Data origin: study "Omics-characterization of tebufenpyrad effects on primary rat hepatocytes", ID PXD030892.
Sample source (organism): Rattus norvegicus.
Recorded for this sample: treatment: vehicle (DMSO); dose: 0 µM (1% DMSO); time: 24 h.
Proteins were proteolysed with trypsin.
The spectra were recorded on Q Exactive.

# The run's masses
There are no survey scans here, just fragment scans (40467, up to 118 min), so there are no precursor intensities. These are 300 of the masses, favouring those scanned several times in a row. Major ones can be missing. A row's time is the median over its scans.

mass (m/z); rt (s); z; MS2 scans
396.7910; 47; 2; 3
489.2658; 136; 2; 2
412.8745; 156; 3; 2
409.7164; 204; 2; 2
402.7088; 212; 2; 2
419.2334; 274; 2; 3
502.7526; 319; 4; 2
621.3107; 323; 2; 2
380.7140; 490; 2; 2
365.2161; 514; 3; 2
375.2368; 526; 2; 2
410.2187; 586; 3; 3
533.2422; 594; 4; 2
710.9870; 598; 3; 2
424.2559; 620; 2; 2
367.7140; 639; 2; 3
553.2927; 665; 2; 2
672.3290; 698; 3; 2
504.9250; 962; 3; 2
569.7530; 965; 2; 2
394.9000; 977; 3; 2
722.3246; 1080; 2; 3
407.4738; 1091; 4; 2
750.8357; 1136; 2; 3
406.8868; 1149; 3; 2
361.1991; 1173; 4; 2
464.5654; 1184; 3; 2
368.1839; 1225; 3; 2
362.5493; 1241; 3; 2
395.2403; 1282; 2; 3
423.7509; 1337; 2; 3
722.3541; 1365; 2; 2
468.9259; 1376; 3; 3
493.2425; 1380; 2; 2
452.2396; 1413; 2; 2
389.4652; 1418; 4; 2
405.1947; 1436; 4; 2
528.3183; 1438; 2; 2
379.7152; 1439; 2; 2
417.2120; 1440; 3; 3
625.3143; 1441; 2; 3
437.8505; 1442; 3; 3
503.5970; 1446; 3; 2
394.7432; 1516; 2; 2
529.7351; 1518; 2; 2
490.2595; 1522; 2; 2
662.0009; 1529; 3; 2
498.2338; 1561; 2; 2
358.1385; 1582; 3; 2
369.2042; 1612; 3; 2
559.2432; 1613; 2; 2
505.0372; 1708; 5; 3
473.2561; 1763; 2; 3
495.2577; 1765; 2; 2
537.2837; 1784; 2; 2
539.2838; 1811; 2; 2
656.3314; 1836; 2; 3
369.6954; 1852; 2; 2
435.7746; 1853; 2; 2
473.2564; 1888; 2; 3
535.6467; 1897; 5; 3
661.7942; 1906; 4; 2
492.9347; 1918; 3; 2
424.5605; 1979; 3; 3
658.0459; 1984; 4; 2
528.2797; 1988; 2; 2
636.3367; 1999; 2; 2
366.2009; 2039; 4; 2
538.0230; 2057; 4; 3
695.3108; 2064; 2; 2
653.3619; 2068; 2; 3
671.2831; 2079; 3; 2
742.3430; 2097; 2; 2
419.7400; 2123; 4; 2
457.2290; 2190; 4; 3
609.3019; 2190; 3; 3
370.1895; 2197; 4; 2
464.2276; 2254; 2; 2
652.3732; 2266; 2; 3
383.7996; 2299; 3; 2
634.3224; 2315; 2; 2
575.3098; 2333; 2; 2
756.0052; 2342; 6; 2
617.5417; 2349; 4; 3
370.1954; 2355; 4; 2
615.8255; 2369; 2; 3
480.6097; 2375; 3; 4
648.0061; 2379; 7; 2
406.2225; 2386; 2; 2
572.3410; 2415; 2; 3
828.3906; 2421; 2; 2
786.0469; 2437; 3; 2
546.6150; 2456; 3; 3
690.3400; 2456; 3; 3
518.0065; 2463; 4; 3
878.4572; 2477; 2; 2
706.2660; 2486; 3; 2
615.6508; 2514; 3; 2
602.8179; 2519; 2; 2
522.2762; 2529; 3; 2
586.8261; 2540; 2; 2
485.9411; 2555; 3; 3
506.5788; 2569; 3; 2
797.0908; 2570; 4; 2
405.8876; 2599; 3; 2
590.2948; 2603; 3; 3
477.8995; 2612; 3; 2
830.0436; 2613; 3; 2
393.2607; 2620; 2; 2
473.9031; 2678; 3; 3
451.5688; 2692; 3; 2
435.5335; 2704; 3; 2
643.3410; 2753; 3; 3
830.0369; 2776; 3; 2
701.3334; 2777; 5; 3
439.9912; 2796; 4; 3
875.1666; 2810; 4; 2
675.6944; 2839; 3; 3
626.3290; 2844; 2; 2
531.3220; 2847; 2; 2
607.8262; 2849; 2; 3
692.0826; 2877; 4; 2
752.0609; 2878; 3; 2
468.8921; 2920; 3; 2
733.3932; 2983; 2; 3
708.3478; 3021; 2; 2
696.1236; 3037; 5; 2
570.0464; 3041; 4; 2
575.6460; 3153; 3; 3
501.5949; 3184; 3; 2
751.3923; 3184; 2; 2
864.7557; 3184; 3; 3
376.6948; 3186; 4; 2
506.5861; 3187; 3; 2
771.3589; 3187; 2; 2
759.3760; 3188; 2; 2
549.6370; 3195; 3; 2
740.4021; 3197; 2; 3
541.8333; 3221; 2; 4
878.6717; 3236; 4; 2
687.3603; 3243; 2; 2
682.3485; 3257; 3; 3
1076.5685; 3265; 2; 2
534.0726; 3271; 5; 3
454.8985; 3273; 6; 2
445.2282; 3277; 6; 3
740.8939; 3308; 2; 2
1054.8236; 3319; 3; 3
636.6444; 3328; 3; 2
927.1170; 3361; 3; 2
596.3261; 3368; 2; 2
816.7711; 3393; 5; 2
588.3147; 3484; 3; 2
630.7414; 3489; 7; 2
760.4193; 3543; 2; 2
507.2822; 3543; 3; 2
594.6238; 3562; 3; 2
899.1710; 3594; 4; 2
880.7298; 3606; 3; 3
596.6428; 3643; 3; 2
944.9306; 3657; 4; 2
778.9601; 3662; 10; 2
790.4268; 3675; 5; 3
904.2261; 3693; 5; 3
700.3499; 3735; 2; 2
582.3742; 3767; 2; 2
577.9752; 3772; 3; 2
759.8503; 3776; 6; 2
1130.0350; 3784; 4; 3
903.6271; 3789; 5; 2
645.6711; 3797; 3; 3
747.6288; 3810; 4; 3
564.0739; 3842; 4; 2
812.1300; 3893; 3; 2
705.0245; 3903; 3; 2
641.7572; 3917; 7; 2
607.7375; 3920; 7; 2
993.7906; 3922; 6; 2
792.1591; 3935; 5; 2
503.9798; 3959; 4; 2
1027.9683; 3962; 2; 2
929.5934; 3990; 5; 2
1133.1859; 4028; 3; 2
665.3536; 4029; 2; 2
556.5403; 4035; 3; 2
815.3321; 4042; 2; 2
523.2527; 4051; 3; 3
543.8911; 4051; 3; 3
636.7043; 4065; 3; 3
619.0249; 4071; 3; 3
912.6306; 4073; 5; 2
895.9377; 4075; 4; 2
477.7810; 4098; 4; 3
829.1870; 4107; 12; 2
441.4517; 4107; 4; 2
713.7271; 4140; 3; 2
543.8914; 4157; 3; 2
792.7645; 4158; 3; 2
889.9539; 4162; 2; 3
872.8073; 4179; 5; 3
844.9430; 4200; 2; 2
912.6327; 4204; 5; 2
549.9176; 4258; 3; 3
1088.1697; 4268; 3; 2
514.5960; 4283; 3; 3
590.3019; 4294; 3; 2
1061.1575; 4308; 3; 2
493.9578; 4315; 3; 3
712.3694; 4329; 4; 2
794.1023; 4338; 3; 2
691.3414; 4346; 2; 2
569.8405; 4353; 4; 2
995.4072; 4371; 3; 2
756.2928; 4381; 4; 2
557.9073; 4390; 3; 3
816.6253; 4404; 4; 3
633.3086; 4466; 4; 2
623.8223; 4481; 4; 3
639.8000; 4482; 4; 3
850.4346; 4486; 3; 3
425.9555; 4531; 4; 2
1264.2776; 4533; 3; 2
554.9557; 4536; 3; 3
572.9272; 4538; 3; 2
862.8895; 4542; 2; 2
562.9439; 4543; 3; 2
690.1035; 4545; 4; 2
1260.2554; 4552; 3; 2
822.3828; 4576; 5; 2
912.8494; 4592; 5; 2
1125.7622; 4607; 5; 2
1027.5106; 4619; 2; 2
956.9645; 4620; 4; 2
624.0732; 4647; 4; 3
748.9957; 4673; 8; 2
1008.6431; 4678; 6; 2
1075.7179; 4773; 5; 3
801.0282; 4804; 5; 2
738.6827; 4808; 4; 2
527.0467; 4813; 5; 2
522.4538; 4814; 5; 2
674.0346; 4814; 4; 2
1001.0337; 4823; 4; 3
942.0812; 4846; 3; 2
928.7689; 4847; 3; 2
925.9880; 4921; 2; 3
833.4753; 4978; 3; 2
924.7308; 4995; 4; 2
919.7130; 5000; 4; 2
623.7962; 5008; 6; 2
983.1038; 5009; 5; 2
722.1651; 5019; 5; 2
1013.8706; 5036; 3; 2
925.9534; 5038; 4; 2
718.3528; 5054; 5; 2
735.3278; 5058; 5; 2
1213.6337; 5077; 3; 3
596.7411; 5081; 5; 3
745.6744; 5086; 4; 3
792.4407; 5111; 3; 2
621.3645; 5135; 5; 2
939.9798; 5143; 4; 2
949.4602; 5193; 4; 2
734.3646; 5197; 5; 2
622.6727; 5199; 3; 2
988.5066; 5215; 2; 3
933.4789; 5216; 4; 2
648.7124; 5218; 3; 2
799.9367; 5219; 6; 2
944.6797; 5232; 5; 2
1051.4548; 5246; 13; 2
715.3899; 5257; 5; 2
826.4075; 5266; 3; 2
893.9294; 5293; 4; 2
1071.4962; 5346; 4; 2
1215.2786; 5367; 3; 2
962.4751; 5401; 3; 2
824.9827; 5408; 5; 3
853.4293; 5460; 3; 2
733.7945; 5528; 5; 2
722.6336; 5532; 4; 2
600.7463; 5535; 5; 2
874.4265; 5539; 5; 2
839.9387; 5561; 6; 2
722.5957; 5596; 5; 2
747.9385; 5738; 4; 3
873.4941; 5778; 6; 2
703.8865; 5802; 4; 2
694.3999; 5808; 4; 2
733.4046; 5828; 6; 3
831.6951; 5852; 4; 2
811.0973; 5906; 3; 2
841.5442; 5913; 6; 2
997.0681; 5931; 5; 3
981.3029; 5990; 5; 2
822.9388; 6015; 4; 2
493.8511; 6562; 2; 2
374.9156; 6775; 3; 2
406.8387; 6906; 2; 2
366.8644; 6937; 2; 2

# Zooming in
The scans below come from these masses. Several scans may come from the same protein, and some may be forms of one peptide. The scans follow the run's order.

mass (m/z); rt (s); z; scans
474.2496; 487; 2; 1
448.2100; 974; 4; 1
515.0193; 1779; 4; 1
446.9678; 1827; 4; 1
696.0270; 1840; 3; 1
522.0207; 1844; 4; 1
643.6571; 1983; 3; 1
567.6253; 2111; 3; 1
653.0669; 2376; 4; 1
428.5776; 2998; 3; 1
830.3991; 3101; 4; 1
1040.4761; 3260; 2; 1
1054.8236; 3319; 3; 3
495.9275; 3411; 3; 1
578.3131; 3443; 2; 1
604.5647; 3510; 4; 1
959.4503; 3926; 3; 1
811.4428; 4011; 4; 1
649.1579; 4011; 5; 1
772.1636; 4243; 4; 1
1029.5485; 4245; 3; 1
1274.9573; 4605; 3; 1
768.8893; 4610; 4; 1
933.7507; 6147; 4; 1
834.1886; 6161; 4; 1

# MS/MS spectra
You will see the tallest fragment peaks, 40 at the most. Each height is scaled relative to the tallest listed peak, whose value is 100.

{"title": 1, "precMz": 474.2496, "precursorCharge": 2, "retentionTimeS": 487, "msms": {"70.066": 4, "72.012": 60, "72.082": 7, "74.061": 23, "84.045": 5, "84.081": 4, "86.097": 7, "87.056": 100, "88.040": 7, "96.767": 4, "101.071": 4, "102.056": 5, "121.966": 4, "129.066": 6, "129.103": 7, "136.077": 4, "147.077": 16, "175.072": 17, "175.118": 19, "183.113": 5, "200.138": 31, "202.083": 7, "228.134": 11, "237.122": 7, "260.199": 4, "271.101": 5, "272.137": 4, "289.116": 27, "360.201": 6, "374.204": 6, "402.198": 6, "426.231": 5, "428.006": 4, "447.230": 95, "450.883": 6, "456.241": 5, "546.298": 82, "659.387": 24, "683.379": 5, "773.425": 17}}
Ions assigned:
ion	m/z
y1	175.118
y3	360.201
y4	447.230
y5	546.298
y6	659.387
y7	773.425
b2	175.072
b3	289.116
b4	402.198
y2-17	272.137
b3-18	271.101
a2	147.077
a4	374.204
int NL-28	200.138
int SN	202.083
int NL	228.134
imm. V	72.082
imm. L/I	86.097
imm. N	87.056
ID: SSNLVSANR, probability 0.99
Protein: Antithrombin-III (rCG_45963, A6ID68)

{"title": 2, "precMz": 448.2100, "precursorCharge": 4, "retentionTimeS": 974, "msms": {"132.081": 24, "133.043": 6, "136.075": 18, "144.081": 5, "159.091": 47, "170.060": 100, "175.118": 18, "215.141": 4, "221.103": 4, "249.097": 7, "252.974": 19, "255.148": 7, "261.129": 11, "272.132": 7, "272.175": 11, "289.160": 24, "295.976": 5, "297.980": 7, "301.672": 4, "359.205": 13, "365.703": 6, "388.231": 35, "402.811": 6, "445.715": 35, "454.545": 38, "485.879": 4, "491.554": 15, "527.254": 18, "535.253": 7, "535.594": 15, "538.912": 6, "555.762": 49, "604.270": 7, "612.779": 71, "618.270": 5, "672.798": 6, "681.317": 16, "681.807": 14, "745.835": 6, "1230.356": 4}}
Ions assigned:
ion	m/z
y1	175.118
y3	359.205
y5^2	301.672
y6^2	365.703
y7^2	445.715
y8^2	527.254
y9^2	555.762
y10^2	612.779
y11^2	681.317
y11^3	454.545
y12^2	745.835
y13^3	535.253
y10-17^2	604.270
y11-17^2	672.798
a2	272.175
imm. C(cam)	133.043
imm. Y	136.075
imm. W	159.091
ID: WIEHNGYC[Carbamidomethyl]QSRPSR, probability 0.99
Protein: Retinol-binding protein 4 (Rbp4, P04916)

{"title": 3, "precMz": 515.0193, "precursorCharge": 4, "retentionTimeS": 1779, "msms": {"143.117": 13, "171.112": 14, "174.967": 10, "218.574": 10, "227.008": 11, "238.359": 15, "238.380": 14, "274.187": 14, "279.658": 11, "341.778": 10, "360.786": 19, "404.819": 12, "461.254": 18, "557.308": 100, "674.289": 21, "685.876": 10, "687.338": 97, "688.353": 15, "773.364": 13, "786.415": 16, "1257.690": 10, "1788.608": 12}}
Ions assigned:
ion	m/z
y4	461.254
y6	687.338
y7	786.415
b6	674.289
b7	773.364
ID: KATEEDVLEQKVPEATNR, probability 0.90
Protein: Antithrombin-III (rCG_45963, A6ID68)

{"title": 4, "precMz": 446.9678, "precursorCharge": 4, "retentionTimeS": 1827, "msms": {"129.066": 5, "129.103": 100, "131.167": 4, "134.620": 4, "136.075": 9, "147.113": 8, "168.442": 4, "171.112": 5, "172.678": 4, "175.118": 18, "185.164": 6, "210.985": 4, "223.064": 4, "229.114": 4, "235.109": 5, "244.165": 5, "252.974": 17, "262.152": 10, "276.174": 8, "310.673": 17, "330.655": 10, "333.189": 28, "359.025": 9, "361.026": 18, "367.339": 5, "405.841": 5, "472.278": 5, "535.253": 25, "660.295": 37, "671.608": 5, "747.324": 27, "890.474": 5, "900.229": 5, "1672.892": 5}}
Ions assigned:
ion	m/z
y1	175.118
y2	262.152
y3	333.189
y6	660.295
y6^2	330.655
y7	747.324
b2	129.066
b5	535.253
imm. Y	136.075
ID: AGKYDLDFKSPDDASR, probability 0.90
Protein: Alpha-enolase (Eno1, P04764)

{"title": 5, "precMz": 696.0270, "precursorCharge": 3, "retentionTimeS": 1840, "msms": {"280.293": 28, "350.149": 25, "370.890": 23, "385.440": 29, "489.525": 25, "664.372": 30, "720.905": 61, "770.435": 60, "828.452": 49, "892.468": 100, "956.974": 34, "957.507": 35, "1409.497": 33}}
Ions assigned:
ion	m/z
y12^2	720.905
y13^2	770.435
y15^2	892.468
y16^2	956.974
ID: ATEEDVLEQKVPEATNRR at M+1, probability 0.60
Protein: Antithrombin-III (rCG_45963, A6ID68), if the peptide is right

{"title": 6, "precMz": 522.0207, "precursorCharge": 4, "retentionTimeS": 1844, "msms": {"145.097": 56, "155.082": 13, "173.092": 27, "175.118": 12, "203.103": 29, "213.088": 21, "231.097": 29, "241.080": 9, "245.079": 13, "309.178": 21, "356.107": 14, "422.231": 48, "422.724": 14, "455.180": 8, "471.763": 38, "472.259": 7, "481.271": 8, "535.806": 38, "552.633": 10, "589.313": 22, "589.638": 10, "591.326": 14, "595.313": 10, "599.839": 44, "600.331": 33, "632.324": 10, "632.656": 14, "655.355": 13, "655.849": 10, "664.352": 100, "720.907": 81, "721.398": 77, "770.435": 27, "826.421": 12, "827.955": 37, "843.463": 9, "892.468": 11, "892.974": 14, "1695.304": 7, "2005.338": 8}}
Ions assigned:
ion	m/z
y1	175.118
y5^2	309.178
y7^2	422.231
y8^2	471.763
y9^2	535.806
y10^2	599.839
y11^2	664.352
y12^2	720.907
y13^2	770.435
y14^2	827.955
y15^2	892.468
y15^3	595.313
b2	173.092
y5-17	600.331
y7-17	826.421
y10-17^2	591.326
y11-18^2	655.355
y11-17^2	655.849
b2-18	155.082
a2	145.097
int TE-28	203.103
int TE-18	213.088
int TE	231.097
int ED	245.079
y15^2 iso1	892.974
ID: ATEEDVLEQKVPEATNRR, probability 0.99
Protein: Antithrombin-III (rCG_45963, A6ID68)

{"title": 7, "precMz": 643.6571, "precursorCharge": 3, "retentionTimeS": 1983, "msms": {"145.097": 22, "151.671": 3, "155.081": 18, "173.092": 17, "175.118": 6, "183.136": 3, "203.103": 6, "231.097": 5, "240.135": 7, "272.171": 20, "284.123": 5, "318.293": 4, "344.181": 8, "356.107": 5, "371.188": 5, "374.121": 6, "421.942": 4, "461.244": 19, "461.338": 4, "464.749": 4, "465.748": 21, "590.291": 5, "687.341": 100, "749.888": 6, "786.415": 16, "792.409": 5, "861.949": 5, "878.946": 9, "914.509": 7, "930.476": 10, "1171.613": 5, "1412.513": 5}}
Against scan 3, this peptide measures about 128.10 Da lighter. Recurring here: scan 3's y4, y6 and y7.
Ions assigned:
ion	m/z
y1	175.118
y4	461.244
y5	590.291
y6	687.341
y6^2	344.181
y7	786.415
y8	914.509
y10	1171.613
y13^2	749.888
y15^2	878.946
b2	173.092
b2-18	155.081
b3-18	284.123
a2	145.097
int TE-28	203.103
int TE	231.097
int EED-18	356.107
int EED	374.121
ID: ATEEDVLEQKVPEATNR, probability 0.99
Protein: Antithrombin-III (rCG_45963, A6ID68)

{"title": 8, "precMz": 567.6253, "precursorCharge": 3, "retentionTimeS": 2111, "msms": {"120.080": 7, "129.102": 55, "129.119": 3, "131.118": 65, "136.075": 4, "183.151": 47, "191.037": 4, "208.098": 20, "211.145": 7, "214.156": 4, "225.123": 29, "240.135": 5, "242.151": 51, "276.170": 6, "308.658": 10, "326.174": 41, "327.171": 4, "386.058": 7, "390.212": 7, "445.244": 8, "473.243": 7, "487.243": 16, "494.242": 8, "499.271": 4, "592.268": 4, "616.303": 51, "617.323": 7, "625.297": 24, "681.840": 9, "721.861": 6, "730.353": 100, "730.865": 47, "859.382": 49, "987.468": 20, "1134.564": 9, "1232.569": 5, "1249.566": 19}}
Ions assigned:
ion	m/z
y3	390.212
y5	616.303
y5^2	308.658
y6	730.353
y7	859.382
y8^2	494.242
y9	1134.564
y10	1249.566
y10^2	625.297
y11^2	681.840
y12^3	487.243
b2	242.151
y10-17	1232.569
y12-17^2	721.861
b2-17	225.123
a2	214.156
int PL-28	183.151
int PL	211.145
int FK	276.170
int PLD	326.174
int PLDF	473.243
imm. F	120.080
ID: LQPLDFKENPEQSR, probability 0.99
Protein: Antithrombin-III (rCG_45963, A6ID68)

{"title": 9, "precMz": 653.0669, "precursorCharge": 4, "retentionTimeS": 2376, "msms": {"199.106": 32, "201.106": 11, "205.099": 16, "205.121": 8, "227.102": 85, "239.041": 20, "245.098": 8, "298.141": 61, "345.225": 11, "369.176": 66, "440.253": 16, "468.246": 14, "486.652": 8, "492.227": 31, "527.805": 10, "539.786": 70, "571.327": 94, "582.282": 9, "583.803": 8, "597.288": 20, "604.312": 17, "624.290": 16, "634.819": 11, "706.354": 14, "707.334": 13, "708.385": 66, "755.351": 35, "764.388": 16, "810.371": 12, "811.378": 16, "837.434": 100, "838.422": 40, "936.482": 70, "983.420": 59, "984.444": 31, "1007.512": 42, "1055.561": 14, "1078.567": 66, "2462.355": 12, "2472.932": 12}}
Ions assigned:
ion	m/z
y5	624.290
y6	755.351
y8	983.420
y8^2	492.227
b10^2	583.803
b12^2	707.334
b17-17^2	984.444
ID: KEPFHKVDGQSC[Carbamidomethyl]LVPMMYQEGK at M+1, probability 0.60
Protein: Antithrombin-III (rCG_45963, A6ID68), if the peptide is right

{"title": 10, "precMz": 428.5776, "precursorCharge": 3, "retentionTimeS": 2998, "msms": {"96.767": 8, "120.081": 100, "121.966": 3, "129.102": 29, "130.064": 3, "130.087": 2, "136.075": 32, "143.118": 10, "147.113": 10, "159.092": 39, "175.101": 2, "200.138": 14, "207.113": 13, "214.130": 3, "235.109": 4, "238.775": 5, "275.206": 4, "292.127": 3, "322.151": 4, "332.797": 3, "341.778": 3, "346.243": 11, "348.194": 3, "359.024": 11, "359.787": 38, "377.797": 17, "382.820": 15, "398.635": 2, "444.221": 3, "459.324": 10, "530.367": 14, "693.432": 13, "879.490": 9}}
Ions assigned:
ion	m/z
y1	147.113
y2	275.206
y3	346.243
y4	459.324
y5	530.367
y6	693.432
b2	235.109
b3	292.127
y1-18	129.102
y1-17	130.087
a2	207.113
int AK	200.138
int YAI	348.194
int SGLW	444.221
imm. F	120.081
imm. Y	136.075
imm. W	159.092
ID: FSGLWYAIAKK, probability 0.99
Protein: Retinol-binding protein 4 (Rbp4, P04916)

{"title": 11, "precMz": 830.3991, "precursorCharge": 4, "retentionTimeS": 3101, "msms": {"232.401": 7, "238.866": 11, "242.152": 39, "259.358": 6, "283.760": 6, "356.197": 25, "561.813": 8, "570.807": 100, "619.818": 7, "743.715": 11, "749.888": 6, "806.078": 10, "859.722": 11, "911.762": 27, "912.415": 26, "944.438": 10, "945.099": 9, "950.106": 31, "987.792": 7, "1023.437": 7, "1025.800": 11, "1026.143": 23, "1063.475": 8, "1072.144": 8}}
Ions assigned:
ion	m/z
y10^2	570.807
y13^2	749.888
y19^3	743.715
y24^3	911.762
y25^3	950.106
y26^3	987.792
y27^3	1025.800
b2	242.152
b3	356.197
y10-18^2	561.813
y11-17^2	619.818
y27^3 iso1	1026.143
ID: LQNLDGTC[Carbamidomethyl]ADSYSFVFSRDPNGLTPETRR at M+2, probability 0.90
Protein: Retinol-binding protein 4 (Rbp4, P04916)

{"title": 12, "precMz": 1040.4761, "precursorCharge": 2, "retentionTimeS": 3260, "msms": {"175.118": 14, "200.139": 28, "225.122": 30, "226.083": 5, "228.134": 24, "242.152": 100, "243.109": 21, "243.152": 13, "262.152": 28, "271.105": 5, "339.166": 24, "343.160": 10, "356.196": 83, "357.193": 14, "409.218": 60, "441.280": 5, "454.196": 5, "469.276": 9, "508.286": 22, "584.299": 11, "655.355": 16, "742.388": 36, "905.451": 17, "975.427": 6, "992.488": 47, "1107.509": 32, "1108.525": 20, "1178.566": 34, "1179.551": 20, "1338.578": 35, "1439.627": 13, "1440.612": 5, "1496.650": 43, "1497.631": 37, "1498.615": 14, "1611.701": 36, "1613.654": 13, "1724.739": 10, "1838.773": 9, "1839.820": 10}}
Ions assigned:
ion	m/z
y1	175.118
y2	262.152
y3	409.218
y4	508.286
y5	655.355
y6	742.388
y7	905.451
y8	992.488
y9	1107.509
y10	1178.566
y12	1439.627
y13	1496.650
y14	1611.701
y15	1724.739
y16	1838.773
b2	242.152
b3	356.196
b4	469.276
b5	584.299
b12	1338.578
y17-17^2	975.427
b2-17	225.122
b3-17	339.166
a4	441.280
int NL-28	200.139
int NL	228.134
int QN	243.109
int NLD	343.160
ID: LQNLDGTC[Carbamidomethyl]ADSYSFVFSR, probability 0.99
Protein: Retinol-binding protein 4 (Rbp4, P04916)

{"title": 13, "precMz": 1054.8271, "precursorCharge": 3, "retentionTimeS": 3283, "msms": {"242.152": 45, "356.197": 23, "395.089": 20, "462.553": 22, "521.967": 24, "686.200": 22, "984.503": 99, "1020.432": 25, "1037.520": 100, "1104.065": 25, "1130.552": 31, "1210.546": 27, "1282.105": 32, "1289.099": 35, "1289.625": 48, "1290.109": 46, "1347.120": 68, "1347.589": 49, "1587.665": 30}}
Ions assigned:
ion	m/z
y9	984.503
y23^2	1289.099
b2	242.152
b3	356.197
ID: LQNLDGTC[Carbamidomethyl]ADSYSFVFSRDPNGLTPETR at M+2, probability 0.55
Protein: Retinol-binding protein 4 (Rbp4, P04916), if the peptide is right

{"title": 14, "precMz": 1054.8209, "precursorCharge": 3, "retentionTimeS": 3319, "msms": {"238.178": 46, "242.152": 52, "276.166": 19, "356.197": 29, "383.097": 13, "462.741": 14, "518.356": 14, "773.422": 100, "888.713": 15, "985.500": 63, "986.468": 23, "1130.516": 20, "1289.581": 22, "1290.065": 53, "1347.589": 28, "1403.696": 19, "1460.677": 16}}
Ions assigned:
ion	m/z
y2	276.166
y7	773.422
y9	985.500
y20^2	1130.516
y23^2	1289.581
y26^2	1460.677
b2	242.152
b3	356.197
ID: LQNLDGTC[Carbamidomethyl]ADSYSFVFSRDPN[Deamidated]GLTPETR at M+1, probability 0.65
Protein: Retinol-binding protein 4 (Rbp4, P04916), if the peptide is right

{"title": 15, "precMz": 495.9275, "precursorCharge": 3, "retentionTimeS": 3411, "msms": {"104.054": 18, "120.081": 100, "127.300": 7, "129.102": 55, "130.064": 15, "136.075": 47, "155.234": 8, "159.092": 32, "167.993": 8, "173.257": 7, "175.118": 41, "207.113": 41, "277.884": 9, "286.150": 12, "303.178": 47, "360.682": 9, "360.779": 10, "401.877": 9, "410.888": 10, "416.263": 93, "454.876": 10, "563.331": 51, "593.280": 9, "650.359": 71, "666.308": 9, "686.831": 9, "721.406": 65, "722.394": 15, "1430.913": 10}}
Ions assigned:
ion	m/z
y1	175.118
y2	303.178
y3	416.263
y4	563.331
y5	650.359
y6	721.406
b5	666.308
y2-17	286.150
imm. M	104.054
imm. F	120.081
imm. Y	136.075
imm. W	159.092
ID: MKYWGVASFLQR, probability 0.98
Protein: Retinol-binding protein 4 (Rbp4, P04916)

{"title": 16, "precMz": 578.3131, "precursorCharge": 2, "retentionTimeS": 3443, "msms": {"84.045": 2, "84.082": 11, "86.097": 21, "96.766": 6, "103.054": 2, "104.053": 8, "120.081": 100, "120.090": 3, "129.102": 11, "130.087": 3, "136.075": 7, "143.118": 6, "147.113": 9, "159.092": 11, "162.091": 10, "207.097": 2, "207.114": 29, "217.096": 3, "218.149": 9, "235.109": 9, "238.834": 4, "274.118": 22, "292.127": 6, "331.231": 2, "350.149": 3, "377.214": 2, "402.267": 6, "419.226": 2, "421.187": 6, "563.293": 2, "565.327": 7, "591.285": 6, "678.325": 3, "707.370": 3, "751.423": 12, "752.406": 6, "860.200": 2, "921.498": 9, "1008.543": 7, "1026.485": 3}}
Against scan 10, the neutral mass is about 128.10 Da lighter. Recurring here: that scan's b2, b3 and y1. Moved by the same mass: scan 10's y3 to 218.149 (y2 here), y4 to 331.231 (y3 here), y5 to 402.267 (y4 here), y6 to 565.327 (y5 here).
Ions assigned:
ion	m/z
y1	147.113
y2	218.149
y3	331.231
y4	402.267
y5	565.327
y6	751.423
y8	921.498
y9	1008.543
b2	235.109
b3	292.127
b5	591.285
y1-18	129.102
y1-17	130.087
b2-18	217.096
b3-18	274.118
a2	207.114
a5	563.293
int WY	350.149
int YAIA	419.226
int WYA	421.187
imm. K-17	84.082
imm. L/I	86.097
imm. F	120.081
imm. Y	136.075
imm. W	159.092
ID: FSGLWYAIAK, probability 0.99
Protein: Retinol-binding protein 4 (Rbp4, P04916)

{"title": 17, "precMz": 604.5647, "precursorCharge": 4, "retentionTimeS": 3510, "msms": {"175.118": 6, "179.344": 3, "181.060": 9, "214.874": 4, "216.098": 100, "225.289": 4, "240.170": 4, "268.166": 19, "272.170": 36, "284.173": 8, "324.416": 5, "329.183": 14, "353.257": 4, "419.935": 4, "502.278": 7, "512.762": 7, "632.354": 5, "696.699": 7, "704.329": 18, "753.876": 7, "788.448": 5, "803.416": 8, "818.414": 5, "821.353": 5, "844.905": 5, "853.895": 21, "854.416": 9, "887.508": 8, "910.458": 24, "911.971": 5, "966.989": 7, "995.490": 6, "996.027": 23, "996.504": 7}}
Ions assigned:
ion	m/z
y2	284.173
y4	502.278
y6	704.329
y7	803.416
y13^2	753.876
y15^2	853.895
y16^2	910.458
y17^2	966.989
y18^2	995.490
b2	216.098
b3	329.183
y15-18^2	844.905
int LPG	268.166
ID: SQLPGIIAEGRDDLFVSDAFHK, probability 0.99
Protein: Antithrombin-III (rCG_45963, A6ID68)

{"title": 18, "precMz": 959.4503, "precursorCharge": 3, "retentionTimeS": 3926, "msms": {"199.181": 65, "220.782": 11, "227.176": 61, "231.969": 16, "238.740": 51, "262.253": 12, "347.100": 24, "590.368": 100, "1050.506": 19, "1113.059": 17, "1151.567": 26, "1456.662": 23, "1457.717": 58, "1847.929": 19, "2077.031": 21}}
Ions assigned:
ion	m/z
y5	590.368
y9	1050.506
y10	1151.567
b2	227.176
a2	199.181
int C[Carbamidomethyl]AD	347.100
ID: LLSNWEVC[Carbamidomethyl]ADMVGTFTDTEDPAKFK at M+2, probability 0.55
Protein: Retinol-binding protein 4 (Rbp4, P04916), if the peptide is right

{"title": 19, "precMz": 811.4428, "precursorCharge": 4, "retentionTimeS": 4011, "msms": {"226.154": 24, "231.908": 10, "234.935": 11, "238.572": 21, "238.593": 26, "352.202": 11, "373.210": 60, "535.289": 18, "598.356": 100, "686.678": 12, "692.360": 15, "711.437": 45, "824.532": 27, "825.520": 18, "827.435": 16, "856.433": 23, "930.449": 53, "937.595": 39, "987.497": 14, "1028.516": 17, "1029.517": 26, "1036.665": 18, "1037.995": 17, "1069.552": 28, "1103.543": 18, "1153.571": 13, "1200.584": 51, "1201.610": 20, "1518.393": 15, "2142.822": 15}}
Ions assigned:
ion	m/z
y3	373.210
y5	598.356
y6	711.437
y7	824.532
y8	937.595
y9	1036.665
b8	827.435
b10	1069.552
b10^2	535.289
b11	1200.584
b17^2	930.449
b19-18^2	1028.516
int PK	226.154
ID: RVGEGTQVLEMPFKGDDITMVLILPKPEK at M+2, probability 0.90
Protein: Antithrombin-III (rCG_45963, A6ID68)

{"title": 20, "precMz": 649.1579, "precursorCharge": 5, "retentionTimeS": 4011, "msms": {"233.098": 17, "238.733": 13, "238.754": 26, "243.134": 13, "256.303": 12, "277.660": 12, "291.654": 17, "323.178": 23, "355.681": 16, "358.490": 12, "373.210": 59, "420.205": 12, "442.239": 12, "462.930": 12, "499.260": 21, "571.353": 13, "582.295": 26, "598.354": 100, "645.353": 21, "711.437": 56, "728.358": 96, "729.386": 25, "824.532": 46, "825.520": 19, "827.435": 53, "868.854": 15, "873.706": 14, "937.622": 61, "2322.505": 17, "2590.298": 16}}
Ions assigned:
ion	m/z
y3	373.210
y5	598.354
y6	711.437
y7	824.532
b4	442.239
b5	499.260
b7	728.358
b8	827.435
b16^3	582.295
b6-18^2	291.654
b7-18^2	355.681
precursor-18^5	645.353
int LE	243.134
ID: RVGEGTQVLEMPFKGDDITMVLILPKPEK at M+1, probability 0.90
Protein: Antithrombin-III (rCG_45963, A6ID68)

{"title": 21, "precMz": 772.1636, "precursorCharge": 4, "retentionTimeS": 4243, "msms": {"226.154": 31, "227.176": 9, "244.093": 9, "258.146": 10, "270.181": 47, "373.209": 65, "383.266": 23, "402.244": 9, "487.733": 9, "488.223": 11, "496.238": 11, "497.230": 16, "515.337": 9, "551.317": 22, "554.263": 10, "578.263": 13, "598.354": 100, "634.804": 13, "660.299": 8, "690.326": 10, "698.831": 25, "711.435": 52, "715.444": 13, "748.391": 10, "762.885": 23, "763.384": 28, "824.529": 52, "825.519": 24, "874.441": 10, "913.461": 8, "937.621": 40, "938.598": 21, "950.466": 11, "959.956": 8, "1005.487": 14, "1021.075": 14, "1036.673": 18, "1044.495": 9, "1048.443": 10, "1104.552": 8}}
Ions assigned:
ion	m/z
y3	373.209
y5	598.354
y6	711.435
y7	824.529
y8	937.621
y9	1036.673
y18^2	1021.075
b9	913.461
b10	1044.495
b6-18	554.263
b18-18^2	950.466
a3	258.146
int PK	226.154
int LI	227.176
int GEG	244.093
int PFKGDD	660.299
ID: VGEGTQVLEMPFKGDDITMVLILPKPEK at M+1, probability 0.90
Protein: Antithrombin-III (rCG_45963, A6ID68)

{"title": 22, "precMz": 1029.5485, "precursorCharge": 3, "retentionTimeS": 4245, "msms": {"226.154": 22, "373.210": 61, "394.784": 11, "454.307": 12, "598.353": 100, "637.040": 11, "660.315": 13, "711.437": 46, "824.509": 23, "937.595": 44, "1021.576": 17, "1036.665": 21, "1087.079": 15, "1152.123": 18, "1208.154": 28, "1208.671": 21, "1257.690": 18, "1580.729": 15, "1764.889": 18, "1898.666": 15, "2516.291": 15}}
Ions assigned:
ion	m/z
y3	373.210
y5	598.353
y6	711.437
y7	824.509
y8	937.595
y9	1036.665
int PK	226.154
ID: VGEGTQVLEMPFKGDDITMVLILPKPEK at M+2, probability 0.45; or VGEGTQ[Deamidated]VLEMPFKGDDITMVLILPKPEK at M+1, probability 0.15
Either deamidation, or the instrument picked a heavier isotope.
Protein: Antithrombin-III (rCG_45963, A6ID68), if the peptide is right

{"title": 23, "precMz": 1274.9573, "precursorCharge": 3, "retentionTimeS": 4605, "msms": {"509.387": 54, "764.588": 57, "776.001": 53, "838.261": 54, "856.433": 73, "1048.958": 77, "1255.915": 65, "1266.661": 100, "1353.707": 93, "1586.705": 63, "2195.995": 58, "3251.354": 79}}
Ions assigned:
ion	m/z
y8	856.433
y12	1266.661
y13	1353.707
ID: FATNFYQHLADSKNDNDNIFLSPLSISTAFAMTK at M+1, probability 0.40; or FATNFYQHLADSKNDNDN[Deamidated]IFLSPLSISTAFAMTK, probability 0.05
Either deamidation, or the instrument picked a heavier isotope.
Protein: Antithrombin-III (rCG_45963, A6ID68), if the peptide is right

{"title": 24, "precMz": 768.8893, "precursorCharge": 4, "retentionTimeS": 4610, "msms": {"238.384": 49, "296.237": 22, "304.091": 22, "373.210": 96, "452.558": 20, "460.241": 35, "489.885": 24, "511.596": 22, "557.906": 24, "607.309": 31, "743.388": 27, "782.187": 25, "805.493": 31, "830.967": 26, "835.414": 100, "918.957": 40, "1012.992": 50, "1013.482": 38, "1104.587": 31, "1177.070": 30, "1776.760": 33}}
Ions assigned:
ion	m/z
y3	373.210
y4	460.241
y5	607.309
y7	835.414
y10	1104.587
b15^2	918.957
b17^2	1012.992
ID: FRIEDSFSLKEQLQDMGLVDLFSPEK at M+1, probability 0.90
Protein: Antithrombin-III (rCG_45963, A6ID68)

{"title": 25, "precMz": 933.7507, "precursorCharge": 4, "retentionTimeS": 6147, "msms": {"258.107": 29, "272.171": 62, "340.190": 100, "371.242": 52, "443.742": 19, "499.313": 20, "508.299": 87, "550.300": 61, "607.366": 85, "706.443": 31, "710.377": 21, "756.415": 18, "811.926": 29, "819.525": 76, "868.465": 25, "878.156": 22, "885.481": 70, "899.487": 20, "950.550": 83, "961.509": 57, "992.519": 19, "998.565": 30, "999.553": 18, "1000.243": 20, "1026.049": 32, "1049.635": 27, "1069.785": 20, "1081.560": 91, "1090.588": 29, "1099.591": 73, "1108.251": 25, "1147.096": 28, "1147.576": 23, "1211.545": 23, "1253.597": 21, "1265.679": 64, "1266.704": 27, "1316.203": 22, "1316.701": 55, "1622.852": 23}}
Ions assigned:
ion	m/z
y2	272.171
y3	371.242
y4	508.299
y5	607.366
y6	706.443
y7	819.525
y8	950.550
y9	1049.635
y11	1265.679
y14	1622.852
y14^2	811.926
y15^2	868.465
y16^2	961.509
y17^2	1026.049
y22^2	1316.203
b7	756.415
b8	885.481
b9	998.565
b10	1099.591
b10^2	550.300
y18-17^2	1081.560
int EQ	258.107
y22^2 iso1	1316.701
ID: SLAKVEQELTPELLQEWLDELSEVMLVVHVPR at M+2, probability 0.85; or SLAKVEQELTPELLQ[Deamidated]EWLDELSEVMLVVHVPR at M+1, probability 0.15
Either deamidation, or the instrument picked a heavier isotope.
Protein: Antithrombin-III (rCG_45963, A6ID68)

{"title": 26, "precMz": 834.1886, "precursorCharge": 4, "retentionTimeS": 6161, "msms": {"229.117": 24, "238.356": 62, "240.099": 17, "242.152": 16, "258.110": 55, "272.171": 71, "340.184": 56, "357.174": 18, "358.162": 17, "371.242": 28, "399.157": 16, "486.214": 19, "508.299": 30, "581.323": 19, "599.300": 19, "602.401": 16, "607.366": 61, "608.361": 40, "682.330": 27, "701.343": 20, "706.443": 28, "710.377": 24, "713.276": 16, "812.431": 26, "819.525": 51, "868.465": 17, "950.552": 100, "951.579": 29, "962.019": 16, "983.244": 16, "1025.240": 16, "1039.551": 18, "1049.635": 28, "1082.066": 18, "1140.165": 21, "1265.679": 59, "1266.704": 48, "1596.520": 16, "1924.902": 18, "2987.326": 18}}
Ions assigned:
ion	m/z
y2	272.171
y3	371.242
y4	508.299
y5	607.366
y6	706.443
y7	819.525
y8	950.552
y9	1049.635
y11	1265.679
y15^2	868.465
b2	229.117
b3	357.174
b4	486.214
b5	599.300
b9	1039.551
y10-17^2	581.323
b6-18	682.330
int LQ	242.152
int PEL	340.184
int LDE	358.162
ID: VEQELTPELLQEWLDELSEVMLVVHVPR at M+3, probability 0.95
Protein: Antithrombin-III (rCG_45963, A6ID68)

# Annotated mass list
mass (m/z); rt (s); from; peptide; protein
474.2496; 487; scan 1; SSNLVSANR; Antithrombin-III (A6ID68)
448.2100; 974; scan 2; WIEHNGYC[Carbamidomethyl]QSRPSR; Rbp4
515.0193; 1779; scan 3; KATEEDVLEQKVPEATNR; Antithrombin-III (A6ID68)
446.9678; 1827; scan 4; AGKYDLDFKSPDDASR; Eno1
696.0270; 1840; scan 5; ATEEDVLEQKVPEATNRR at M+1 (uncertain); Antithrombin-III (A6ID68), if the peptide is right
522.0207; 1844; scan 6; ATEEDVLEQKVPEATNRR; Antithrombin-III (A6ID68)
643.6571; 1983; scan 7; ATEEDVLEQKVPEATNR; Antithrombin-III (A6ID68)
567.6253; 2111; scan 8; LQPLDFKENPEQSR; Antithrombin-III (A6ID68)
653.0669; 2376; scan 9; KEPFHKVDGQSC[Carbamidomethyl]LVPMMYQEGK at M+1 (uncertain); Antithrombin-III (A6ID68), if the peptide is right
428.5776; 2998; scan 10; FSGLWYAIAKK; Rbp4
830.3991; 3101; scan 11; LQNLDGTC[Carbamidomethyl]ADSYSFVFSRDPNGLTPETRR at M+2; Rbp4
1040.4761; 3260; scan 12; LQNLDGTC[Carbamidomethyl]ADSYSFVFSR; Rbp4
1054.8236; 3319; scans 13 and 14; LQNLDGTC[Carbamidomethyl]ADSYSFVFSRDPN[Deamidated]GLTPETR at M+1 (uncertain); Rbp4, if the peptide is right
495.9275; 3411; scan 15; MKYWGVASFLQR; Rbp4
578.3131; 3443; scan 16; FSGLWYAIAK; Rbp4
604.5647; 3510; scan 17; SQLPGIIAEGRDDLFVSDAFHK; Antithrombin-III (A6ID68)
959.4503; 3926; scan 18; LLSNWEVC[Carbamidomethyl]ADMVGTFTDTEDPAKFK at M+2 (uncertain); Rbp4, if the peptide is right
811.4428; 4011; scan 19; RVGEGTQVLEMPFKGDDITMVLILPKPEK at M+2; Antithrombin-III (A6ID68)
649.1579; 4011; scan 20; RVGEGTQVLEMPFKGDDITMVLILPKPEK at M+1; Antithrombin-III (A6ID68)
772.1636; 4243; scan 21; VGEGTQVLEMPFKGDDITMVLILPKPEK at M+1; Antithrombin-III (A6ID68)
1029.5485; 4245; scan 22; VGEGTQVLEMPFKGDDITMVLILPKPEK at M+2 (only a guess); Antithrombin-III (A6ID68), if the peptide is right
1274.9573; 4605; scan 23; FATNFYQHLADSKNDNDNIFLSPLSISTAFAMTK at M+1 (only a guess); Antithrombin-III (A6ID68), if the peptide is right
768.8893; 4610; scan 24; FRIEDSFSLKEQLQDMGLVDLFSPEK at M+1; Antithrombin-III (A6ID68)
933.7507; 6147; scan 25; SLAKVEQELTPELLQEWLDELSEVMLVVHVPR at M+2; Antithrombin-III (A6ID68)
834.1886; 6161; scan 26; VEQELTPELLQEWLDELSEVMLVVHVPR at M+3; Antithrombin-III (A6ID68)

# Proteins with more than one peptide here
- Scans 1, 3, 6, 7, 8, 17, 19, 20, 21, 24, 25 and 26: 11 peptides of Antithrombin-III (rCG_45963, A6ID68). These scans cover residues 30-48, 138-146, 171-184 and 263-371 of its 433 residues. Scans 5, 9, 22 and 23 may belong here too.
- Scans 2, 10, 11, 12, 15 and 16: 6 peptides of Retinol-binding protein 4 (Rbp4, P04916). These scans cover residues 38-48, 106-117, 140-168 and 185-198 of its 201 residues. Scans 13, 14 and 18 may belong here too.